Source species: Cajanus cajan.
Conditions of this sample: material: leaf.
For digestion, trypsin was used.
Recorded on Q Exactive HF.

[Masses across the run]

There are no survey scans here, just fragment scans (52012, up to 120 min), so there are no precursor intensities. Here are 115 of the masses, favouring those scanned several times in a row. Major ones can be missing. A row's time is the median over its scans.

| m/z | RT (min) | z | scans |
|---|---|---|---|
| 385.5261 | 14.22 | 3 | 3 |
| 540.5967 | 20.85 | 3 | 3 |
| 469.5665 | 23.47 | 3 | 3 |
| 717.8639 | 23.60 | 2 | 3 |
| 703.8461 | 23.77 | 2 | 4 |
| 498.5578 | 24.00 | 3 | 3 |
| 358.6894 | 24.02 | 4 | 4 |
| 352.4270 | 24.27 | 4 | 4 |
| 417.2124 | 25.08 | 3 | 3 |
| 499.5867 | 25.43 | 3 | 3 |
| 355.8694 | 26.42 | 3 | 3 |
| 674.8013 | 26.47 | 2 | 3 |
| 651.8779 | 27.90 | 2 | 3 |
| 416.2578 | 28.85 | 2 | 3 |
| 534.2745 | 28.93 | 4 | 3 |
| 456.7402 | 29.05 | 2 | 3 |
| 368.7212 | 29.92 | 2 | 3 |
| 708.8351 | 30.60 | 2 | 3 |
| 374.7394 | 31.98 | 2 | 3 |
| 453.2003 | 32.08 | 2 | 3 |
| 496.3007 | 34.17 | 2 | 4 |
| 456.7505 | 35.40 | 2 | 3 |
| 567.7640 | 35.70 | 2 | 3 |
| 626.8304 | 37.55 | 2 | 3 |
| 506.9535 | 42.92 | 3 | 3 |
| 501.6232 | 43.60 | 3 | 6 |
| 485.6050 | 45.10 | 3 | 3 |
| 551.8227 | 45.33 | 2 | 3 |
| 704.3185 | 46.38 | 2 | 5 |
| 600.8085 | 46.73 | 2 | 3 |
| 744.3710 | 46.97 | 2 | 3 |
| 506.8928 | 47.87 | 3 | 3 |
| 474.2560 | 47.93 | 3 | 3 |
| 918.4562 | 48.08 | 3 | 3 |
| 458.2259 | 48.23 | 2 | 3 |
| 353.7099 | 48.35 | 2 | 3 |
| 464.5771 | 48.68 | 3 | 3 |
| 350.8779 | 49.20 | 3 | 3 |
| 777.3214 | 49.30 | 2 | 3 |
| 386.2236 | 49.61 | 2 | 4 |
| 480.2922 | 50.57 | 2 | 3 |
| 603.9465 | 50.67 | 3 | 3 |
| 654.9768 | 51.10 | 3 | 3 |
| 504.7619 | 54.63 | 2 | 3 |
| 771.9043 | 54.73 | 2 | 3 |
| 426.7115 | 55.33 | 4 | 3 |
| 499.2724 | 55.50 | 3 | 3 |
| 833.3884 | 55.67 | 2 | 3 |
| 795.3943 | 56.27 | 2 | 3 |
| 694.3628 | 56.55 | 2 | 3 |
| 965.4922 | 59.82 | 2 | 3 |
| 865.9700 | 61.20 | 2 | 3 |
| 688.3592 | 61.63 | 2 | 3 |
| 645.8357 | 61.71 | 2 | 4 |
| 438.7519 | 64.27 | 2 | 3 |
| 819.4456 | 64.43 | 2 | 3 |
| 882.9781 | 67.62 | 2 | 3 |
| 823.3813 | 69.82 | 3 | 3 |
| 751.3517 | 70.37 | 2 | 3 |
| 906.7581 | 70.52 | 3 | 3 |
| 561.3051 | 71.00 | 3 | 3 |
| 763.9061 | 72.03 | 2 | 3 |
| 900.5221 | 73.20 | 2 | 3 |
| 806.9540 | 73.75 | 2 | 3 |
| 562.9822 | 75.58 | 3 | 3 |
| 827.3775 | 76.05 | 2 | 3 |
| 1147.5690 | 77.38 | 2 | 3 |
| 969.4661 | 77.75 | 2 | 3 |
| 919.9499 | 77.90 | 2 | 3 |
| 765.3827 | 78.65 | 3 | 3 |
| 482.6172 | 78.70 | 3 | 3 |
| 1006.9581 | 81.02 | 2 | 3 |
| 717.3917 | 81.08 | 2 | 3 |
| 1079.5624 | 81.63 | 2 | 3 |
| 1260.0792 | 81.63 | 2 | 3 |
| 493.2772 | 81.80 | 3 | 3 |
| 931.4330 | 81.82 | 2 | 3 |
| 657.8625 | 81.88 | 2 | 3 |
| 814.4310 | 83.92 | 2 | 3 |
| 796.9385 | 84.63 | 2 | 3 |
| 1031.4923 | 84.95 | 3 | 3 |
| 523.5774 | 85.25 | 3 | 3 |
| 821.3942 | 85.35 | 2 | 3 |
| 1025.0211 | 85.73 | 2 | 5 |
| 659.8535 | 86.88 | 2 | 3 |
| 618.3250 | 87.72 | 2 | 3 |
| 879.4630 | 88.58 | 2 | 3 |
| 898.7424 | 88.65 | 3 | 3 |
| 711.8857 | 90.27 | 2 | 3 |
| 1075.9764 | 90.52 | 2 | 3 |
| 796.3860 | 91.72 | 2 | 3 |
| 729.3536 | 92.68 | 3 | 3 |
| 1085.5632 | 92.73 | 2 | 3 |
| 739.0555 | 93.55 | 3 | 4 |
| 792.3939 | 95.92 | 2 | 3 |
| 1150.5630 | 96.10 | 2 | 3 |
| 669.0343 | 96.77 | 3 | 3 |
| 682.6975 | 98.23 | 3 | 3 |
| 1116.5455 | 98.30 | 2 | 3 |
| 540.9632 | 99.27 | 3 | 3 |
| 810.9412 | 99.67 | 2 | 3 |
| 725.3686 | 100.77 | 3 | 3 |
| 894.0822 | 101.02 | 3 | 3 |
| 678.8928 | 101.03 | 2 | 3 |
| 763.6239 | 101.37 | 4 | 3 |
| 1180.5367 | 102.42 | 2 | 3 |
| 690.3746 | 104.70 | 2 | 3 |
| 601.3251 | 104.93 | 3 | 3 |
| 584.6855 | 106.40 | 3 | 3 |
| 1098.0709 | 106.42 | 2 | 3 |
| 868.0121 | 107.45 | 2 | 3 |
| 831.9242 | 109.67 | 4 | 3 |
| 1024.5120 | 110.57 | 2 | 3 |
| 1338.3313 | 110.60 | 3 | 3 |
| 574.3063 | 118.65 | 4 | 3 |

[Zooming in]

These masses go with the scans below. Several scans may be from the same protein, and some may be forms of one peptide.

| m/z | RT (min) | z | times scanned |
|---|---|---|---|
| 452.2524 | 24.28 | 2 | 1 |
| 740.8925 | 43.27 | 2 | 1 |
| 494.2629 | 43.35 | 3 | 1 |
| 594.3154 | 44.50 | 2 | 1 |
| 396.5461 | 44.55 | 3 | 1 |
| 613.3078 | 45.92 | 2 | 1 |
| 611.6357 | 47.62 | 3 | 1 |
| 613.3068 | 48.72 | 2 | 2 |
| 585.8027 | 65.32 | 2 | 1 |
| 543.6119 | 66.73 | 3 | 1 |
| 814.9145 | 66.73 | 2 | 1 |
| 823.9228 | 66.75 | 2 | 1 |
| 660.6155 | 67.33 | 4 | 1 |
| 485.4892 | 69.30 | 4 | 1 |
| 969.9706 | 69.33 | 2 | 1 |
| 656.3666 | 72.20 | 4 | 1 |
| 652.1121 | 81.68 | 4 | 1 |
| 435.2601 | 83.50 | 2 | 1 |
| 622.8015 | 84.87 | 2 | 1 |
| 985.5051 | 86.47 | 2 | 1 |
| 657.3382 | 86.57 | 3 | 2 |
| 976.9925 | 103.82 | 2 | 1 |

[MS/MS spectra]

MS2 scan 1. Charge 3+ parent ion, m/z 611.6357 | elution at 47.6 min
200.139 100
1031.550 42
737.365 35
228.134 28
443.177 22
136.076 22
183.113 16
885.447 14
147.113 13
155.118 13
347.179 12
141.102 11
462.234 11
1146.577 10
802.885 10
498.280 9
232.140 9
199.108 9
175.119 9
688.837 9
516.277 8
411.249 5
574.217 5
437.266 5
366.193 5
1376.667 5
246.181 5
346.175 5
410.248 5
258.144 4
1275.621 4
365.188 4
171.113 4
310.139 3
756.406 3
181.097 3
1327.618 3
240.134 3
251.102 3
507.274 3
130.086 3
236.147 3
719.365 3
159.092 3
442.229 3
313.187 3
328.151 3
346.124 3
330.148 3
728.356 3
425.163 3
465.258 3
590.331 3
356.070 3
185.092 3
Marked peaks: 147.113 y(1), 462.234 y(3), 590.331 y(4), 719.365 y(5), 1031.550 y(8), 516.277 y(8)++, 1146.577 y(9), 1275.621 y(10), 1376.667 y(11), 688.837 y(11)++, 737.365 y(12)++, 802.885 y(13)++, 228.134 b(2), 130.086 y(1)-NH3, 258.144 y(2)-H2O, 507.274 y(8)-H2O++, 728.356 y(12)-H2O++, 200.139 a(2), 171.113 internal PT-CO, 181.097 internal PT-H2O, 185.092 internal PS, 199.108 internal PT, 310.139 internal PTE-H2O, 313.187 internal PSK, 328.151 internal PTE, 330.148 internal MPT, 346.124 internal TED, 442.229 internal PSKE, 443.177 internal PTED, 756.406 internal PSKEKW, 159.092 imm(W)
Proposed peptide: NIMPTEDPSKEKWEK picked at isotope +1
Certainty: very strong, 99%

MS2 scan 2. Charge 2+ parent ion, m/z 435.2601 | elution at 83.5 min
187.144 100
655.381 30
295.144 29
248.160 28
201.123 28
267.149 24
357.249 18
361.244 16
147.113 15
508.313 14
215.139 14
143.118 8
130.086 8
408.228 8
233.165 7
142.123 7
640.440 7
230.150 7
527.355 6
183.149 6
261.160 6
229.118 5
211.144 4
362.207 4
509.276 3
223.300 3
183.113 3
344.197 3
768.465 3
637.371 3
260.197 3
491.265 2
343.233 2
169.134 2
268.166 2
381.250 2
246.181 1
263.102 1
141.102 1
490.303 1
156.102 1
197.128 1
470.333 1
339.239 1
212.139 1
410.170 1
Marked peaks: 147.113 y(1), 248.160 y(2), 361.244 y(3), 508.313 y(4), 655.381 y(5), 768.465 y(6), 215.139 b(2), 362.207 b(3), 509.276 b(4), 130.086 y(1)-NH3, 230.150 y(2)-H2O, 343.233 y(3)-H2O, 490.303 y(4)-H2O, 637.371 y(5)-H2O, 197.128 b(2)-H2O, 344.197 b(3)-H2O, 491.265 b(4)-H2O, 187.144 a(2), 233.165 internal LF-CO, 261.160 internal LF, 267.149 internal FF-CO, 295.144 internal FF, 408.228 internal LFF
Proposed peptide: TLFFLTK
Certainty: strong, 90%
Other candidates: TIFFLTK, very weak, 5%

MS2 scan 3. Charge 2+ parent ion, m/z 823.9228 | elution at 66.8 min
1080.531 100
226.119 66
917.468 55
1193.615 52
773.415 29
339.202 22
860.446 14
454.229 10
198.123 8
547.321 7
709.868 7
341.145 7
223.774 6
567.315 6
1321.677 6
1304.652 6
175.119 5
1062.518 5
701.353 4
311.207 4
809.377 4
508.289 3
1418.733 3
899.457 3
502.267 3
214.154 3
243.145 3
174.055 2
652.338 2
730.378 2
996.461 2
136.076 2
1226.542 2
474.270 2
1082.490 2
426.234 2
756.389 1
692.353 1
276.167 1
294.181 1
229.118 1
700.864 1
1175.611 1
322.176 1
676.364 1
Marked peaks: 175.119 y(1), 276.167 y(2), 547.321 y(5), 676.364 y(6), 773.415 y(7), 860.446 y(8), 917.468 y(9), 1080.531 y(10), 1193.615 y(11), 1321.677 y(12), 1418.733 y(13), 709.868 y(13)++, 229.118 b(2), 454.229 b(4), 567.315 b(5), 730.378 b(6), 756.389 y(7)-NH3, 899.457 y(9)-H2O, 1062.518 y(10)-H2O, 1175.611 y(11)-H2O, 1304.652 y(12)-NH3, 652.338 y(12)-H2O++, 700.864 y(13)-H2O++, 701.353 y(13)-NH3++, 426.234 a(4), 198.123 internal PQ-CO, 226.119 internal PQ, 339.202 internal PQI, 341.145 internal DPQ, 502.267 internal PQIY, 136.076 imm(Y)
Proposed peptide: LDPQIYGSPESAITR
Certainty: very strong, 99%

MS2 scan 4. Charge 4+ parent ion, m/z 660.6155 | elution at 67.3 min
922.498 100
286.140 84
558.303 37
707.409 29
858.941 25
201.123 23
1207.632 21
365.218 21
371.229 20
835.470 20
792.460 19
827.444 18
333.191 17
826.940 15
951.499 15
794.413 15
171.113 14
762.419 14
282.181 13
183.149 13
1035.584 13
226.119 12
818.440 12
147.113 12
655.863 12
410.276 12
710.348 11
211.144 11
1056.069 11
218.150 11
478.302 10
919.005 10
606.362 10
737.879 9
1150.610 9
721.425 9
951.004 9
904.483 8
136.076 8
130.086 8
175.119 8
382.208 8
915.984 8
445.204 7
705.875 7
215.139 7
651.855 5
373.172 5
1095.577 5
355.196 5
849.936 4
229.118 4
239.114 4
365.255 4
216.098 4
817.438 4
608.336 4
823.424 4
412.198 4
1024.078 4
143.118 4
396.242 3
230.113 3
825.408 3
Marked peaks: 147.113 y(1), 333.191 y(2), 558.303 y(4), 737.879 y(12)++, 794.413 y(13)++, 858.941 y(14)++, 951.004 y(16)++, 1056.069 y(18)++, 130.086 y(1)-NH3, 705.875 y(12)-CH4SO++, 762.419 y(13)-CH4SO++, 826.940 y(14)-CH4SO++, 849.936 y(14)-H2O++, 919.005 y(16)-CH4SO++, 382.208 b(4)-H2O, 608.336 b(6)-NH3, 721.425 b(7)-NH3, 792.460 b(8)-NH3, 396.242 b(8)-H2O++, 655.863 parent-H2O++++, 282.181 internal PLA, 410.276 internal KPLA, 412.198 internal PQW, 827.444 y(14)-CH4SO++ isotope, 951.499 y(16)++ isotope
Proposed peptide: QGTLKPLAIELTRPTM(ox)EGKPQWK picked at isotope +1
Certainty: strong, 90%

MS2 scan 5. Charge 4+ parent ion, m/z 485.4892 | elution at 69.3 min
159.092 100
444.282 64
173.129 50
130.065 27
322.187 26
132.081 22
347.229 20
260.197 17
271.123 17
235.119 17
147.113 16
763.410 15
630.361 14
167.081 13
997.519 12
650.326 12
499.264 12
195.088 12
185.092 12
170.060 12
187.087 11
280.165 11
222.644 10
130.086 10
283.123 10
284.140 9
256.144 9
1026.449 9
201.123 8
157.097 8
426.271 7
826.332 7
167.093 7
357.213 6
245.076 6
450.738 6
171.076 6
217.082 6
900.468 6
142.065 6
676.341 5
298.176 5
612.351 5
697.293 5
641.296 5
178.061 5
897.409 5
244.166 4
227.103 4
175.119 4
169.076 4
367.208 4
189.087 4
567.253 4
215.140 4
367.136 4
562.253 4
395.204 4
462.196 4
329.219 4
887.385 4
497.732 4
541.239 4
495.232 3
Marked peaks: 147.113 y(1), 260.197 y(2), 347.229 y(3), 444.282 y(4), 222.644 y(4)++, 630.361 y(5), 201.123 b(2), 395.204 b(4), 567.253 b(6), 897.409 b(9), 1026.449 b(10), 562.253 b(11)++, 130.086 y(1)-NH3, 329.219 y(3)-H2O, 426.271 y(4)-H2O, 612.351 y(5)-H2O, 173.129 a(2), 367.208 a(4), 157.097 internal VG, 167.081 internal PS-H2O, 167.093 internal GH-CO, 185.092 internal PS, 195.088 internal GH, 217.082 internal DE-CO, 227.103 internal EP, 245.076 internal DE, 256.144 internal PW-CO, 280.165 internal PSL-H2O, 284.140 internal PW, 298.176 internal PSL, 367.136 internal GHGD, 159.092 imm(W)
Proposed peptide: TVGHGDKSDEPWWPSLK
Certainty: very strong, 99%

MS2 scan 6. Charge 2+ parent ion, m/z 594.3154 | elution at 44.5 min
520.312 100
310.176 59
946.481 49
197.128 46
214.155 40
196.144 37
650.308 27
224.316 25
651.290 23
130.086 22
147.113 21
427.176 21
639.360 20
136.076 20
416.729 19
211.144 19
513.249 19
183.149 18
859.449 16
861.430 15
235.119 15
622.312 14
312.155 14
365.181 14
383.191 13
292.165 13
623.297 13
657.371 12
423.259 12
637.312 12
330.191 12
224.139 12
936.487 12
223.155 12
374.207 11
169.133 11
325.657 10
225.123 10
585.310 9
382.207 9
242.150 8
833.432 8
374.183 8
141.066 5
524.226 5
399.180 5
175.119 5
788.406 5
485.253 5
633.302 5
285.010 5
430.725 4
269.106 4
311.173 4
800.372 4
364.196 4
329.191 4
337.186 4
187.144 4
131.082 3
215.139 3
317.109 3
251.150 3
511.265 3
Marked peaks: 147.113 y(1), 310.176 y(2), 423.259 y(3), 520.312 y(4), 657.371 y(5), 329.191 y(5)++, 788.406 y(6), 859.449 y(7), 946.481 y(8), 242.150 b(2), 383.191 b(7)++, 130.086 y(1)-NH3, 292.165 y(2)-H2O, 224.139 b(2)-H2O, 225.123 b(2)-NH3, 311.173 b(3)-H2O, 312.155 b(3)-NH3, 382.207 b(4)-H2O, 513.249 b(5)-H2O, 650.308 b(6)-H2O, 651.290 b(6)-NH3, 325.657 b(6)-H2O++, 374.183 b(7)-H2O++, 861.430 b(8)-NH3, 430.725 b(8)-H2O++, 214.155 a(2), 585.310 parent-H2O++, 183.149 internal PI-CO, 211.144 internal PI, 235.119 internal HP, 269.106 internal MH, 374.207 internal PIY, 427.176 internal SAMH, 511.265 internal HPIY, 136.076 imm(Y)
Proposed peptide: QLSAMHPIYK
Certainty: very strong, 99%

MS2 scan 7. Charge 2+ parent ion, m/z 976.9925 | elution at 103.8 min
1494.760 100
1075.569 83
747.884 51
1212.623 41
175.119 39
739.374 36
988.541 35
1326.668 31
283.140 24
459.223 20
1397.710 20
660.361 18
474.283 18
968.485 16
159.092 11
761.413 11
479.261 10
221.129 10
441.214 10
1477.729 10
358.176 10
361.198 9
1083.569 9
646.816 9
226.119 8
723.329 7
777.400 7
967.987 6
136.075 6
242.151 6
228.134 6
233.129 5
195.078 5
Marked peaks: 175.119 y(1), 361.198 y(2), 474.283 y(3), 660.361 y(4), 988.541 y(7), 1075.569 y(8), 1212.623 y(9), 1326.668 y(10), 1397.710 y(11), 1494.760 y(12), 747.884 y(12)++, 358.176 b(3), 459.223 b(4), 1477.729 y(12)-NH3, 739.374 y(12)-NH3++, 441.214 b(4)-H2O, 967.987 parent-H2O++, 968.485 parent-NH3++, 228.134 internal NL, 283.140 internal PAN, 159.092 imm(W)
Proposed peptide: (pyro)-QVFTPANHSTNLWLWR
Certainty: very strong, 99%

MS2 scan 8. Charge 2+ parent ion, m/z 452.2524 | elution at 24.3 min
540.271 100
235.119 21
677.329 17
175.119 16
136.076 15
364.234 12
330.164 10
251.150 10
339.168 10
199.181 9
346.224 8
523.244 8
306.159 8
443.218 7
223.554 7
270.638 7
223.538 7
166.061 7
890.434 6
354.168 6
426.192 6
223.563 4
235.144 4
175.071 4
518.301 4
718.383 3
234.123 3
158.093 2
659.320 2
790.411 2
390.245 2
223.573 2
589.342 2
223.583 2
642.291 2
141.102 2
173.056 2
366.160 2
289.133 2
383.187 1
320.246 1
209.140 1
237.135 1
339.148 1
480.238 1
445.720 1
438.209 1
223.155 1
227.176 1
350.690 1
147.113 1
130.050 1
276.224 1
Marked peaks: 175.119 y(1), 306.159 y(2), 443.218 y(3), 540.271 y(4), 270.638 y(4)++, 677.329 y(5), 339.168 y(5)++, 790.411 y(6), 227.176 b(2), 364.234 b(3), 158.093 y(1)-NH3, 289.133 y(2)-NH3, 426.192 y(3)-NH3, 523.244 y(4)-NH3, 346.224 b(3)-H2O, 199.181 a(2), 223.155 internal LH-CO, 235.119 internal HP, 251.150 internal LH, 366.160 internal PHM
Proposed peptide: LLHPHMR
Certainty: very strong, 99%

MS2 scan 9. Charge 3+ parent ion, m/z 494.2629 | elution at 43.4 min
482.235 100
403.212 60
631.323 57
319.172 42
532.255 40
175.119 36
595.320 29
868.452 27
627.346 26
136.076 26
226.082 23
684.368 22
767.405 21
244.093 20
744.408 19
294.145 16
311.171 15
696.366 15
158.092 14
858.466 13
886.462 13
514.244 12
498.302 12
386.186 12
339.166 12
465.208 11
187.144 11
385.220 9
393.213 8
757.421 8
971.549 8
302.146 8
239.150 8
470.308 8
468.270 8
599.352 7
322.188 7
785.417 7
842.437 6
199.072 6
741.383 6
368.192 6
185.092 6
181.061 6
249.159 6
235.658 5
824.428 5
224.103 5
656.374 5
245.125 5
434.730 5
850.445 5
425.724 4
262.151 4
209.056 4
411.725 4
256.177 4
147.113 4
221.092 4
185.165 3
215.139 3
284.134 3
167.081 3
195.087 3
Marked peaks: 175.119 y(1), 262.151 y(2), 319.172 y(3), 482.235 y(4), 595.320 y(5), 696.366 y(6), 256.177 b(2), 385.220 b(3), 498.302 b(4), 627.346 b(5), 684.368 b(6), 785.417 b(7), 393.213 b(7)++, 886.462 b(8), 158.092 y(1)-NH3, 245.125 y(2)-NH3, 302.146 y(3)-NH3, 465.208 y(4)-NH3, 239.150 b(2)-NH3, 368.192 b(3)-NH3, 767.405 b(7)-H2O, 868.452 b(8)-H2O, 434.730 b(8)-H2O++, 470.308 a(4), 599.352 a(5), 656.374 a(6), 757.421 a(7), 858.466 a(8), 187.144 internal TL-CO, 215.139 internal TL, 221.092 internal YG, 136.076 imm(Y)
Proposed peptide: VREIEGTTLYGSR
Certainty: very strong, 99%

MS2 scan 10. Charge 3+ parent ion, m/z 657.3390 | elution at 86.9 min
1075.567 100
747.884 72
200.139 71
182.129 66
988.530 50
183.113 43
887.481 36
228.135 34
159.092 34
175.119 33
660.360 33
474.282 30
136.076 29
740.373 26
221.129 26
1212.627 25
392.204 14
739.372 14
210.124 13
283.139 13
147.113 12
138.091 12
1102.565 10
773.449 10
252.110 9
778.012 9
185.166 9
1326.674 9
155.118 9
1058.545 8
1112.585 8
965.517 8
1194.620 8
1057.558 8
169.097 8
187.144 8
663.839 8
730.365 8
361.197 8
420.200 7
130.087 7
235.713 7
Against scan 7, this peptide measures about 17.02 Da heavier. The peaks in common include that scan's y(2), y(3), y(4), y(7), y(8), y(9), y(10) and y(12)++.
Marked peaks: 175.119 y(1), 361.197 y(2), 474.282 y(3), 660.360 y(4), 773.449 y(5), 887.481 y(6), 988.530 y(7), 1075.567 y(8), 1212.627 y(9), 1326.674 y(10), 663.839 y(10)++, 747.884 y(12)++, 228.135 b(2), 1057.558 y(8)-H2O, 1058.545 y(8)-NH3, 1194.620 y(9)-H2O, 739.372 y(12)-NH3++, 210.124 b(2)-H2O, 740.373 b(7)-H2O, 200.139 a(2), 169.097 internal PA, 252.110 internal NH, 283.139 internal PAN, 420.200 internal PANH, 159.092 imm(W)
Proposed peptide: QVFTPANHSTNLWLWR
Certainty: very strong, 99%

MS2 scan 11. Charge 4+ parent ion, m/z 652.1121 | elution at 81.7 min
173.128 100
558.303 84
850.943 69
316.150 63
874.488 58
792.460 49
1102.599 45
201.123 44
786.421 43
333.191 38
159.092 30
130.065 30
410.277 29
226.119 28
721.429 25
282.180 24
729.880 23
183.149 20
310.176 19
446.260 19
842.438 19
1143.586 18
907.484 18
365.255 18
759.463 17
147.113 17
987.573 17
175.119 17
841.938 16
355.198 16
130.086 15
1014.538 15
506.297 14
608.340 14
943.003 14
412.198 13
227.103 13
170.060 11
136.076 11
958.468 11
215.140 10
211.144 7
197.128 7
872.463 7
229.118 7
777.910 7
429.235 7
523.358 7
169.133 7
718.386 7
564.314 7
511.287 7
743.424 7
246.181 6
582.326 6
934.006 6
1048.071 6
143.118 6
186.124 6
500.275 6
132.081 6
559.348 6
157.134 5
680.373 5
Marked peaks: 147.113 y(1), 333.191 y(2), 558.303 y(4), 743.424 y(6), 872.463 y(7), 729.880 y(12)++, 786.421 y(13)++, 850.943 y(14)++, 907.484 y(15)++, 943.003 y(16)++, 1048.071 y(18)++, 511.287 b(5), 608.340 b(6), 721.429 b(7), 792.460 b(8), 130.086 y(1)-NH3, 777.910 y(13)-NH3++, 841.938 y(14)-H2O++, 934.006 y(16)-H2O++, 282.180 internal PLA, 410.277 internal KPLA, 412.198 internal PQW, 159.092 imm(W), 842.438 y(14)-H2O++ isotope
Proposed peptide: (pyro)-QGTLKPLAIELTRPTMEGKPQWK
Certainty: very strong, 99%

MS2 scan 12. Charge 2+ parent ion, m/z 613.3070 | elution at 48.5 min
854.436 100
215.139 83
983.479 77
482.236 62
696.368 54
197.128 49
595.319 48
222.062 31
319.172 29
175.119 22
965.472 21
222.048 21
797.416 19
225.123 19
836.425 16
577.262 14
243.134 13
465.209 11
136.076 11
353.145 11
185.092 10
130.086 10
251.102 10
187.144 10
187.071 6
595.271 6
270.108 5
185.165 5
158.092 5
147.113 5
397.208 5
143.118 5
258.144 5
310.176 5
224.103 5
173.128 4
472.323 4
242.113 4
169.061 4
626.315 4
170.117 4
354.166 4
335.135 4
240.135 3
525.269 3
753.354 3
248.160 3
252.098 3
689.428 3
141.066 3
Against scan 9, this peptide measures about 255.17 Da lighter. Shared peaks include that scan's y(1), y(3), y(4), y(5) and y(6). Shifted by that mass: scan 9's b(4) to 243.134 (b(2) here).
Marked peaks: 175.119 y(1), 319.172 y(3), 482.236 y(4), 595.319 y(5), 696.368 y(6), 797.416 y(7), 854.436 y(8), 983.479 y(9), 243.134 b(2), 158.092 y(1)-NH3, 465.209 y(4)-NH3, 836.425 y(8)-H2O, 965.472 y(9)-H2O, 225.123 b(2)-H2O, 354.166 b(3)-H2O, 215.139 a(2), 169.061 internal EG-H2O, 187.071 internal EG, 136.076 imm(Y)
Proposed peptide: EIEGTTLYGSR
Certainty: very strong, 99%

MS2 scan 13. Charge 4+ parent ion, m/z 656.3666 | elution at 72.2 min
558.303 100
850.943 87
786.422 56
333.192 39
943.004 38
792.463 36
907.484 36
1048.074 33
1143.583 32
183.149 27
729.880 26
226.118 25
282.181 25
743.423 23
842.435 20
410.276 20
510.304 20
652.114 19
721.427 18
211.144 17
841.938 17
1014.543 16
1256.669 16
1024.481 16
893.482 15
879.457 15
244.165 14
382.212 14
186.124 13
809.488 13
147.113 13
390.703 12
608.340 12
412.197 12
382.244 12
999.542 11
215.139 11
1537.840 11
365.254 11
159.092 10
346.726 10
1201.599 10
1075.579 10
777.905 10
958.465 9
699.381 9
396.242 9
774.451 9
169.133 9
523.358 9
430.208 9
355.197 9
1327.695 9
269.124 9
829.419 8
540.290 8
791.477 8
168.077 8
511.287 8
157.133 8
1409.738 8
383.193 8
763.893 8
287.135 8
Compared with scan 11, the neutral mass is about 17.02 Da heavier. Shared peaks include scan 11's y(4), y(6), y(12)++, y(13)++, y(14)++, y(15)++, y(16)++ and y(18)++. Moved by the same mass: that scan's b(8) to 809.488.
Marked peaks: 147.113 y(1), 333.192 y(2), 558.303 y(4), 743.423 y(6), 1201.599 y(10), 729.880 y(12)++, 786.422 y(13)++, 850.943 y(14)++, 907.484 y(15)++, 943.004 y(16)++, 999.542 y(17)++, 1048.074 y(18)++, 287.135 b(3), 809.488 b(8), 540.290 y(4)-H2O, 777.905 y(13)-NH3++, 841.938 y(14)-H2O++, 842.435 y(14)-NH3++, 168.077 b(2)-H2O, 269.124 b(3)-H2O, 382.212 b(4)-H2O, 383.193 b(4)-NH3, 510.304 b(5)-H2O, 511.287 b(5)-NH3, 608.340 b(6)-NH3, 721.427 b(7)-NH3, 791.477 b(8)-H2O, 792.463 b(8)-NH3, 396.242 b(8)-H2O++, 652.114 parent-NH3++++, 183.149 internal PL-CO, 186.124 internal GK, 211.144 internal PL, 215.139 internal TL, 226.118 internal PQ, 282.181 internal PLA, 410.276 internal KPLA, 412.197 internal PQW, 159.092 imm(W)
Proposed peptide: QGTLKPLAIELTRPTMEGKPQWK
Certainty: very strong, 99%

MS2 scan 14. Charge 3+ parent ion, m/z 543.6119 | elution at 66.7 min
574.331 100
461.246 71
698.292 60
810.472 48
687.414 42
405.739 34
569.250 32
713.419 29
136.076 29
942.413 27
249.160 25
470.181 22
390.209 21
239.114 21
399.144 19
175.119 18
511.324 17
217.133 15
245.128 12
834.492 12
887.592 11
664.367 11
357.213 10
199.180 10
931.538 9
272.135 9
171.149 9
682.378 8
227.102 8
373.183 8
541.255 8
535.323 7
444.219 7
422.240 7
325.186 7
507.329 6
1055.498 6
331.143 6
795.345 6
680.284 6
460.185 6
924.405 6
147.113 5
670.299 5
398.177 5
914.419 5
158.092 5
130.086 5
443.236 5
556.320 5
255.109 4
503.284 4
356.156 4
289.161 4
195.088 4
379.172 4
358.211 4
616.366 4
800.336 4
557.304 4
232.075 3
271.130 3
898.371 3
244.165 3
Marked peaks: 175.119 y(1), 289.161 y(2), 390.209 y(3), 461.246 y(4), 574.331 y(5), 687.414 y(6), 931.538 y(8), 239.114 b(2), 399.144 b(3), 470.181 b(4), 569.250 b(5), 698.292 b(6), 795.345 b(7), 398.177 b(7)++, 942.413 b(8), 1055.498 b(9), 158.092 y(1)-NH3, 272.135 y(2)-NH3, 373.183 y(3)-NH3, 443.236 y(4)-H2O, 444.219 y(4)-NH3, 556.320 y(5)-H2O, 557.304 y(5)-NH3, 680.284 b(6)-H2O, 924.405 b(8)-H2O, 541.255 a(5), 670.299 a(6), 914.419 a(8), 217.133 internal PF-CO, 227.102 internal EP, 232.075 internal C(cam)A, 245.128 internal PF, 331.143 internal C(cam)AV, 358.211 internal PFI, 460.185 internal C(cam)AVE
Proposed peptide: THC(cam)AVEPFIIATNR
Certainty: very strong, 99%
Probably co-isolated: YIPPLNIEK/2 at m/z 543.81, with 147.113 y(1), 503.284 y(4), 616.366 y(5), 713.419 y(6), 810.472 y(7)

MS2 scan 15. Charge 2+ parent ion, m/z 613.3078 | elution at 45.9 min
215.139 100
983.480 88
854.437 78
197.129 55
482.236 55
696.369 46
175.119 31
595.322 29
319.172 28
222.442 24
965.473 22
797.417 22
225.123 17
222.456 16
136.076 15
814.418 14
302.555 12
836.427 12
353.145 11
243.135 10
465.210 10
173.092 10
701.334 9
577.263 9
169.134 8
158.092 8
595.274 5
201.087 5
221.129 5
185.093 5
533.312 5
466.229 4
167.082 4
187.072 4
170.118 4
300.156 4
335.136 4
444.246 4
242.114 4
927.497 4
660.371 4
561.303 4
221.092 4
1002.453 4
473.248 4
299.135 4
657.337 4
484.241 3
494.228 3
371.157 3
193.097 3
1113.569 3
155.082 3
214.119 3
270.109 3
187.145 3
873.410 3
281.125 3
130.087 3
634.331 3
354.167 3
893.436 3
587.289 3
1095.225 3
Same precursor as scan 12, but 3 min earlier. Shared peaks include that scan's y(1), y(3), y(4), y(5), y(6), y(7), y(8) and y(9).
Marked peaks: 175.119 y(1), 319.172 y(3), 482.236 y(4), 595.322 y(5), 696.369 y(6), 797.417 y(7), 854.437 y(8), 983.480 y(9), 243.135 b(2), 158.092 y(1)-NH3, 465.210 y(4)-NH3, 836.427 y(8)-H2O, 965.473 y(9)-H2O, 225.123 b(2)-H2O, 354.167 b(3)-H2O, 215.139 a(2), 187.072 internal EG, 193.097 internal YG-CO, 221.092 internal YG, 300.156 internal IEG, 136.076 imm(Y)
Proposed peptide: EIEGTTLYGSR
Certainty: very strong, 99%

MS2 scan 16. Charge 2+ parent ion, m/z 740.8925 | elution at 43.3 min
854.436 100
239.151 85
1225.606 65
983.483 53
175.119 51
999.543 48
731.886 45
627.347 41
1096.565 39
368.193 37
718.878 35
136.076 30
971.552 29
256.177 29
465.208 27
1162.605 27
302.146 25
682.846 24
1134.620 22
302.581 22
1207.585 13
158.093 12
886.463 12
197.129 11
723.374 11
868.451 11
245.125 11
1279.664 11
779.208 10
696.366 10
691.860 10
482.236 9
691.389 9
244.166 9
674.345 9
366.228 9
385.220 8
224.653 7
The same neutral mass as scan 9, at another charge and at about the same time. Shared peaks include that scan's b(2), b(3), b(5), b(8), y(1), y(4) and y(6).
Marked peaks: 175.119 y(1), 482.236 y(4), 696.366 y(6), 854.436 y(8), 983.483 y(9), 1096.565 y(10), 1225.606 y(11), 256.177 b(2), 385.220 b(3), 627.347 b(5), 886.463 b(8), 999.543 b(9), 1162.605 b(10), 158.093 y(1)-NH3, 245.125 y(2)-NH3, 302.146 y(3)-NH3, 465.208 y(4)-NH3, 1207.585 y(11)-H2O, 682.846 y(12)-NH3++, 239.151 b(2)-NH3, 368.193 b(3)-NH3, 868.451 b(8)-H2O, 971.552 a(9), 1134.620 a(10), 731.886 parent-H2O++, 136.076 imm(Y)
Proposed peptide: VREIEGTTLYGSR
Certainty: very strong, 99%

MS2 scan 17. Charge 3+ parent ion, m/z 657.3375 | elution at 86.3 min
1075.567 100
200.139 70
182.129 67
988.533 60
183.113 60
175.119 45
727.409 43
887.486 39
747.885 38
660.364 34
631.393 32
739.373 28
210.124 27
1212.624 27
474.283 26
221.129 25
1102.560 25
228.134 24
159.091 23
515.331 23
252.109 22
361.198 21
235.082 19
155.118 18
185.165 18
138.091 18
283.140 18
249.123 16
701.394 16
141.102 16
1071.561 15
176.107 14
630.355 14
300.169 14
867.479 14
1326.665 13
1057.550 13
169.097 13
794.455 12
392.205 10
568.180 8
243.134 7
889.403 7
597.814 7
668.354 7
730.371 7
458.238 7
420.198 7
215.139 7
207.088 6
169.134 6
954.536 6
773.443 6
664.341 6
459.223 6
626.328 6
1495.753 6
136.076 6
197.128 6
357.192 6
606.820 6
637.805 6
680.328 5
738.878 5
The same precursor as scan 10. Recurring here: that scan's y(4), y(5), y(6), y(7), y(8), y(9), y(10) and y(12)++.
Marked peaks: 175.119 y(1), 361.198 y(2), 474.283 y(3), 660.364 y(4), 773.443 y(5), 887.486 y(6), 988.533 y(7), 1075.567 y(8), 1212.624 y(9), 606.820 y(9)++, 1326.665 y(10), 747.885 y(12)++, 228.134 b(2), 1057.550 y(8)-H2O, 597.814 y(9)-H2O++, 738.878 y(12)-H2O++, 739.373 y(12)-NH3++, 210.124 b(2)-H2O, 357.192 b(3)-H2O, 458.238 b(4)-H2O, 459.223 b(4)-NH3, 626.328 b(6)-H2O, 200.139 a(2), 141.102 internal PA-CO, 169.097 internal PA, 221.129 internal FT-CO, 249.123 internal FT, 252.109 internal NH, 283.140 internal PAN, 300.169 internal LW, 420.198 internal PANH, 159.091 imm(W)
Proposed peptide: QVFTPANHSTNLWLWR
Certainty: very strong, 99%

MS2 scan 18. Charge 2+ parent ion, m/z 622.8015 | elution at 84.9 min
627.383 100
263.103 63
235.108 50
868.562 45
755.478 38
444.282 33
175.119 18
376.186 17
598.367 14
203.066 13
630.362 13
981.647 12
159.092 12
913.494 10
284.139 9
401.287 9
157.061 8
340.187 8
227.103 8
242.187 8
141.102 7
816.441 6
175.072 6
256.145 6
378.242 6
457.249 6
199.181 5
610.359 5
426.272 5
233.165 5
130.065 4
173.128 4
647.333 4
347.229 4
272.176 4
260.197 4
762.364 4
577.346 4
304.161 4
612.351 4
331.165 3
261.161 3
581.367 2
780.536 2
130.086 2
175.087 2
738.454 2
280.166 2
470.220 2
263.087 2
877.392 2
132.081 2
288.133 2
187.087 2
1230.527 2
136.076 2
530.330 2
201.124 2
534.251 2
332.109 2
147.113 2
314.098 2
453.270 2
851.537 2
Against scan 5, this peptide measures about 694.34 Da lighter. Shared peaks include that scan's y(1), y(2), y(3), y(4) and y(5). Moved by the same mass: that scan's b(9) to 203.066 (b(2) here), b(10) to 332.109 (b(3) here).
Marked peaks: 147.113 y(1), 260.197 y(2), 347.229 y(3), 444.282 y(4), 630.362 y(5), 816.441 y(6), 913.494 y(7), 457.249 y(7)++, 203.066 b(2), 332.109 b(3), 130.086 y(1)-NH3, 242.187 y(2)-H2O, 426.272 y(4)-H2O, 612.351 y(5)-H2O, 314.098 b(3)-H2O, 175.072 a(2), 159.092 imm(W)
Proposed peptide: SDEPWWPSLK
Certainty: very strong, 99%
Probably co-isolated: DFLLKPELLR/2 at m/z 622.37, with 175.119 y(1), 263.103 b(2), 376.186 b(3), 401.287 y(3), 530.330 y(4), 627.383 y(5), 755.478 y(6), 868.562 y(7), 981.647 y(8)

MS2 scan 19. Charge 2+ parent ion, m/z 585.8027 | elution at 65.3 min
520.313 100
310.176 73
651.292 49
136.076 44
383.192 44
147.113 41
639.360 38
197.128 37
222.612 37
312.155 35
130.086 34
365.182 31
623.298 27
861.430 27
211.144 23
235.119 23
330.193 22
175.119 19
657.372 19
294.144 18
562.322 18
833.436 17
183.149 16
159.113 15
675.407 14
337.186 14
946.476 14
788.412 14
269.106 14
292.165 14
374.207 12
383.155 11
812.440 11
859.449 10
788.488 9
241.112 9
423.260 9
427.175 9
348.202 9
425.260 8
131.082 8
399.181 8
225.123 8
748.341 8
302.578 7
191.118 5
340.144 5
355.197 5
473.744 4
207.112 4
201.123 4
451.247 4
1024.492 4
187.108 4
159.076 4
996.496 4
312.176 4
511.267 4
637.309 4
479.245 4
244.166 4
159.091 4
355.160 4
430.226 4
Relative to scan 6, the neutral mass is about 17.03 Da lighter. Shared peaks include that scan's y(1), y(2), y(3), y(4), y(5), y(6), y(7) and y(8). Shifted by that mass: scan 6's b(2) to 225.123.
Marked peaks: 147.113 y(1), 310.176 y(2), 423.260 y(3), 520.313 y(4), 657.372 y(5), 788.412 y(6), 859.449 y(7), 430.226 y(7)++, 946.476 y(8), 473.744 y(8)++, 225.123 b(2), 312.155 b(3), 383.192 b(4), 651.292 b(6), 748.341 b(7), 861.430 b(8), 1024.492 b(9), 130.086 y(1)-NH3, 292.165 y(2)-H2O, 207.112 b(2)-H2O, 294.144 b(3)-H2O, 365.182 b(4)-H2O, 197.128 a(2), 355.197 a(4), 623.298 a(6), 833.436 a(8), 996.496 a(9), 131.082 internal SA-CO, 159.076 internal SA, 183.149 internal PI-CO, 201.123 internal LS, 211.144 internal PI, 235.119 internal HP, 241.112 internal MH-CO, 269.106 internal MH, 340.144 internal AMH, 348.202 internal HPI, 374.207 internal PIY, 427.175 internal SAMH, 479.245 internal MHPI, 511.267 internal HPIY, 136.076 imm(Y)
Proposed peptide: (pyro)-QLSAMHPIYK
Certainty: very strong, 99%

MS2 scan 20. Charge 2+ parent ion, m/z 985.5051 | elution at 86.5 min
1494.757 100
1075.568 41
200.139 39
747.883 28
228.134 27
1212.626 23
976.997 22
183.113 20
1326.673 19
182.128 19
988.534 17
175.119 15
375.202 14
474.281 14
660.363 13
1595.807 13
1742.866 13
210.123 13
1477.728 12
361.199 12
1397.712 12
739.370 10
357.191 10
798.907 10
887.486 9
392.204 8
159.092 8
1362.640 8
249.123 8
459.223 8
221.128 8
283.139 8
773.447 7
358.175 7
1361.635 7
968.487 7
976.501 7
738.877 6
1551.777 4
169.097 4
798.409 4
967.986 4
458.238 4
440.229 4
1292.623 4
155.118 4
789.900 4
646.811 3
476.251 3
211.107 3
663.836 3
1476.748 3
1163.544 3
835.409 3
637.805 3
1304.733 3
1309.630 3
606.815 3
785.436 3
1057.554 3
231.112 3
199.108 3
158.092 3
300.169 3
The same neutral mass as scan 10, at another charge and at about the same time. Recurring here: that scan's y(5), y(6), y(7), y(8), y(9), y(10), y(10)++ and y(12)++.
Marked peaks: 175.119 y(1), 361.199 y(2), 474.281 y(3), 660.363 y(4), 773.447 y(5), 887.486 y(6), 988.534 y(7), 1075.568 y(8), 1212.626 y(9), 606.815 y(9)++, 1326.673 y(10), 663.836 y(10)++, 1397.712 y(11), 1494.757 y(12), 747.883 y(12)++, 1595.807 y(13), 798.409 y(13)++, 1742.866 y(14), 228.134 b(2), 375.202 b(3), 476.251 b(4), 158.092 y(1)-NH3, 1057.554 y(8)-H2O, 1309.630 y(10)-NH3, 1476.748 y(12)-H2O, 1477.728 y(12)-NH3, 738.877 y(12)-H2O++, 739.370 y(12)-NH3++, 789.900 y(13)-NH3++, 210.123 b(2)-H2O, 211.107 b(2)-NH3, 357.191 b(3)-H2O, 358.175 b(3)-NH3, 458.238 b(4)-H2O, 459.223 b(4)-NH3, 1292.623 b(12)-H2O, 200.139 a(2), 976.501 parent-H2O++, 976.997 parent-NH3++, 169.097 internal PA, 199.108 internal TP, 221.128 internal FT-CO, 231.112 internal FT-H2O, 249.123 internal FT, 283.139 internal PAN, 300.169 internal LW, 159.092 imm(W)
Proposed peptide: QVFTPANHSTNLWLWR
Certainty: very strong, 99%

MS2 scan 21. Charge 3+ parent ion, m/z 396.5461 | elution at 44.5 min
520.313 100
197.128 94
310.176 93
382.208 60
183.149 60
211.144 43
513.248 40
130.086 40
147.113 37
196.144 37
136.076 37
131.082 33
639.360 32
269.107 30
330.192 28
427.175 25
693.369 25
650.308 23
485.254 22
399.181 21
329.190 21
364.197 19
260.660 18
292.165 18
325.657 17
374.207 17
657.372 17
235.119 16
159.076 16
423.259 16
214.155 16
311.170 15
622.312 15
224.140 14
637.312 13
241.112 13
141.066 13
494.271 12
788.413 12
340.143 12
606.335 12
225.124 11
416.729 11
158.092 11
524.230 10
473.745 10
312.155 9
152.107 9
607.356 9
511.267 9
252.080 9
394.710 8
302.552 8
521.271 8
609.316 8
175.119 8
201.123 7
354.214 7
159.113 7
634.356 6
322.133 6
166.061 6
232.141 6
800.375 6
The same neutral mass as scan 6, in a different charge state and at about the same time. Shared peaks include that scan's y(1), y(2), y(3), y(4), y(5), y(5)++ and y(6).
Marked peaks: 147.113 y(1), 310.176 y(2), 423.259 y(3), 520.313 y(4), 260.660 y(4)++, 657.372 y(5), 329.190 y(5)++, 788.413 y(6), 394.710 y(6)++, 473.745 y(8)++, 130.086 y(1)-NH3, 292.165 y(2)-H2O, 224.140 b(2)-H2O, 225.124 b(2)-NH3, 311.170 b(3)-H2O, 312.155 b(3)-NH3, 382.208 b(4)-H2O, 513.248 b(5)-H2O, 650.308 b(6)-H2O, 325.657 b(6)-H2O++, 214.155 a(2), 131.082 internal SA-CO, 141.066 internal SA-H2O, 159.076 internal SA, 183.149 internal PI-CO, 201.123 internal LS, 211.144 internal PI, 235.119 internal HP, 241.112 internal MH-CO, 269.107 internal MH, 340.143 internal AMH, 374.207 internal PIY, 427.175 internal SAMH, 511.267 internal HPIY, 136.076 imm(Y)
Proposed peptide: QLSAMHPIYK
Certainty: very strong, 99%

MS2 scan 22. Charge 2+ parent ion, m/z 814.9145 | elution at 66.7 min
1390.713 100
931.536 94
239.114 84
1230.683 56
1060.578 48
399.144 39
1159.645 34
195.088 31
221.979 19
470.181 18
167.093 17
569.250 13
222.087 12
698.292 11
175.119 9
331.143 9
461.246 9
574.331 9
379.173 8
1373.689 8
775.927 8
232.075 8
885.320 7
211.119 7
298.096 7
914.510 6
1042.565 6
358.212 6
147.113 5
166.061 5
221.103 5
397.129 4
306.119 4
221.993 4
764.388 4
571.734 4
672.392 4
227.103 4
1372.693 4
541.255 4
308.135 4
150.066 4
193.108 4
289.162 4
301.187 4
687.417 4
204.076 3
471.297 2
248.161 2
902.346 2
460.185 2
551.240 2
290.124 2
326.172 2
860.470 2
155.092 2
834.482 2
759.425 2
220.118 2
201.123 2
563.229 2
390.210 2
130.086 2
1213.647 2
Same neutral mass as scan 14, in a different charge state and at about the same time. The peaks in common include scan 14's b(6), y(1), y(2), y(3), y(4), y(5), y(6) and y(8).
Marked peaks: 175.119 y(1), 289.162 y(2), 390.210 y(3), 461.246 y(4), 574.331 y(5), 687.417 y(6), 834.482 y(7), 931.536 y(8), 1060.578 y(9), 1159.645 y(10), 1230.683 y(11), 1390.713 y(12), 764.388 y(13)++, 239.114 b(2), 399.144 b(3), 470.181 b(4), 569.250 b(5), 698.292 b(6), 914.510 y(8)-NH3, 1042.565 y(9)-H2O, 1213.647 y(11)-NH3, 1372.693 y(12)-H2O, 1373.689 y(12)-NH3, 221.103 b(2)-H2O, 551.240 b(5)-H2O, 211.119 a(2), 541.255 a(5), 227.103 internal EP, 232.075 internal C(cam)A, 298.096 internal HC(cam), 326.172 internal VEP, 331.143 internal C(cam)AV, 358.212 internal PFI, 460.185 internal C(cam)AVE, 471.297 internal PFII
Proposed peptide: THC(cam)AVEPFIIATNR
Certainty: very strong, 99%

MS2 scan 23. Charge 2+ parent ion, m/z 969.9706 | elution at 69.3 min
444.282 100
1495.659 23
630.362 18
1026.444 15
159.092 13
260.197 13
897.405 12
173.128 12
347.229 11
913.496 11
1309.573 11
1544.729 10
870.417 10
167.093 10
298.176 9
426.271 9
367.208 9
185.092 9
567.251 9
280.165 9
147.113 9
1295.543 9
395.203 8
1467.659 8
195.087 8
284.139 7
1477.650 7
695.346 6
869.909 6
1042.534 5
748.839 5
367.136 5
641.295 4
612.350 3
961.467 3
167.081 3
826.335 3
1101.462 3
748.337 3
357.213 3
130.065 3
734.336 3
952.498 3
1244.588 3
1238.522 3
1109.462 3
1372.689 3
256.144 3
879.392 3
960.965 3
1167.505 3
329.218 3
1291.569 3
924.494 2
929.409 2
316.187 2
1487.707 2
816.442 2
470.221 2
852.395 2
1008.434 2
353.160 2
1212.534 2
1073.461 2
The same neutral mass as scan 5, in a different charge state and at about the same time. Shared peaks include scan 5's b(6), b(9), b(10), y(1), y(2), y(3), y(4) and y(5).
Marked peaks: 147.113 y(1), 260.197 y(2), 347.229 y(3), 444.282 y(4), 630.362 y(5), 816.442 y(6), 913.496 y(7), 1042.534 y(8), 1244.588 y(10), 1372.689 y(11), 1487.707 y(12), 1544.729 y(13), 869.909 y(15)++, 395.203 b(4), 567.251 b(6), 695.346 b(7), 897.405 b(9), 1026.444 b(10), 1309.573 b(12), 1495.659 b(13), 748.337 b(13)++, 329.218 y(3)-H2O, 426.271 y(4)-H2O, 612.350 y(5)-H2O, 879.392 b(9)-H2O, 1008.434 b(10)-H2O, 1291.569 b(12)-H2O, 1477.650 b(13)-H2O, 173.128 a(2), 367.208 a(4), 1467.659 a(13), 960.965 parent-H2O++, 167.081 internal PS-H2O, 167.093 internal GH-CO, 185.092 internal PS, 195.087 internal GH, 256.144 internal PW-CO, 280.165 internal PSL-H2O, 284.139 internal PW, 298.176 internal PSL, 367.136 internal GHGD, 470.221 internal PWW, 159.092 imm(W), 748.839 b(13)++ isotope, 870.417 y(15)++ isotope, 961.467 parent-H2O++ isotope
Proposed peptide: TVGHGDKSDEPWWPSLK
Certainty: very strong, 99%

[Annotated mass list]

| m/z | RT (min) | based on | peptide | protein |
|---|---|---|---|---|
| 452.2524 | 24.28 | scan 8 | LLHPHMR | Lipoxygenase (A0A151R074) |
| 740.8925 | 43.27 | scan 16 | VREIEGTTLYGSR | Lipoxygenase (A0A151R074) |
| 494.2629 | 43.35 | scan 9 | VREIEGTTLYGSR | Lipoxygenase (A0A151R074) |
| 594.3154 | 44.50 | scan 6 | QLSAMHPIYK | Lipoxygenase (A0A151R074) |
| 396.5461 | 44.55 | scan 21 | QLSAMHPIYK | Lipoxygenase (A0A151R074) |
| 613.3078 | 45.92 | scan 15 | EIEGTTLYGSR | Lipoxygenase (A0A151R074) |
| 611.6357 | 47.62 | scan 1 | NIMPTEDPSKEKWEK picked at isotope +1 | Lipoxygenase (A0A151R074) |
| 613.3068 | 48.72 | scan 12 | EIEGTTLYGSR | Lipoxygenase (A0A151R074) |
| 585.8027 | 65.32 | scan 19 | (pyro)-QLSAMHPIYK | Lipoxygenase (A0A151R074) |
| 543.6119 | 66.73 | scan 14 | THC(cam)AVEPFIIATNR | Lipoxygenase (A0A151R074) |
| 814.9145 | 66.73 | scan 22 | THC(cam)AVEPFIIATNR | Lipoxygenase (A0A151R074) |
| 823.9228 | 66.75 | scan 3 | LDPQIYGSPESAITR | Lipoxygenase (A0A151R074) |
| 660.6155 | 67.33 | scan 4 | QGTLKPLAIELTRPTM(ox)EGKPQWK picked at isotope +1 | Lipoxygenase (A0A151R074) |
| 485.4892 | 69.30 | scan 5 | TVGHGDKSDEPWWPSLK | Lipoxygenase (A0A151R074) |
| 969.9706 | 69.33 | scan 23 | TVGHGDKSDEPWWPSLK | Lipoxygenase (A0A151R074) |
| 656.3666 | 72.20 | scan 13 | QGTLKPLAIELTRPTMEGKPQWK | Lipoxygenase (A0A151R074) |
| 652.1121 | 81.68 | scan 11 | (pyro)-QGTLKPLAIELTRPTMEGKPQWK | Lipoxygenase (A0A151R074) |
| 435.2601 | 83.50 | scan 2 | TLFFLTK | Lipoxygenase (A0A151R074) |
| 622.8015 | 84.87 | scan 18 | SDEPWWPSLK | Lipoxygenase (A0A151R074) |
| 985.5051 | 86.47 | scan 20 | QVFTPANHSTNLWLWR | Lipoxygenase (A0A151R074) |
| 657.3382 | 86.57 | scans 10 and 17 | QVFTPANHSTNLWLWR | Lipoxygenase (A0A151R074) |
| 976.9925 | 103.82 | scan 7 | (pyro)-QVFTPANHSTNLWLWR | Lipoxygenase (A0A151R074) |

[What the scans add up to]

- Scans 1, 2, 3, 4, 5, 6, 7, 8, 9, 10, 11, 12, 13, 14, 15, 16, 17, 18, 19, 20, 21, 22 and 23: 12 peptides of Lipoxygenase (KK1_043046, A0A151R074). These scans cover residues 434-448, 486-544, 567-597, 719-735 and 778-792 of its 905 residues.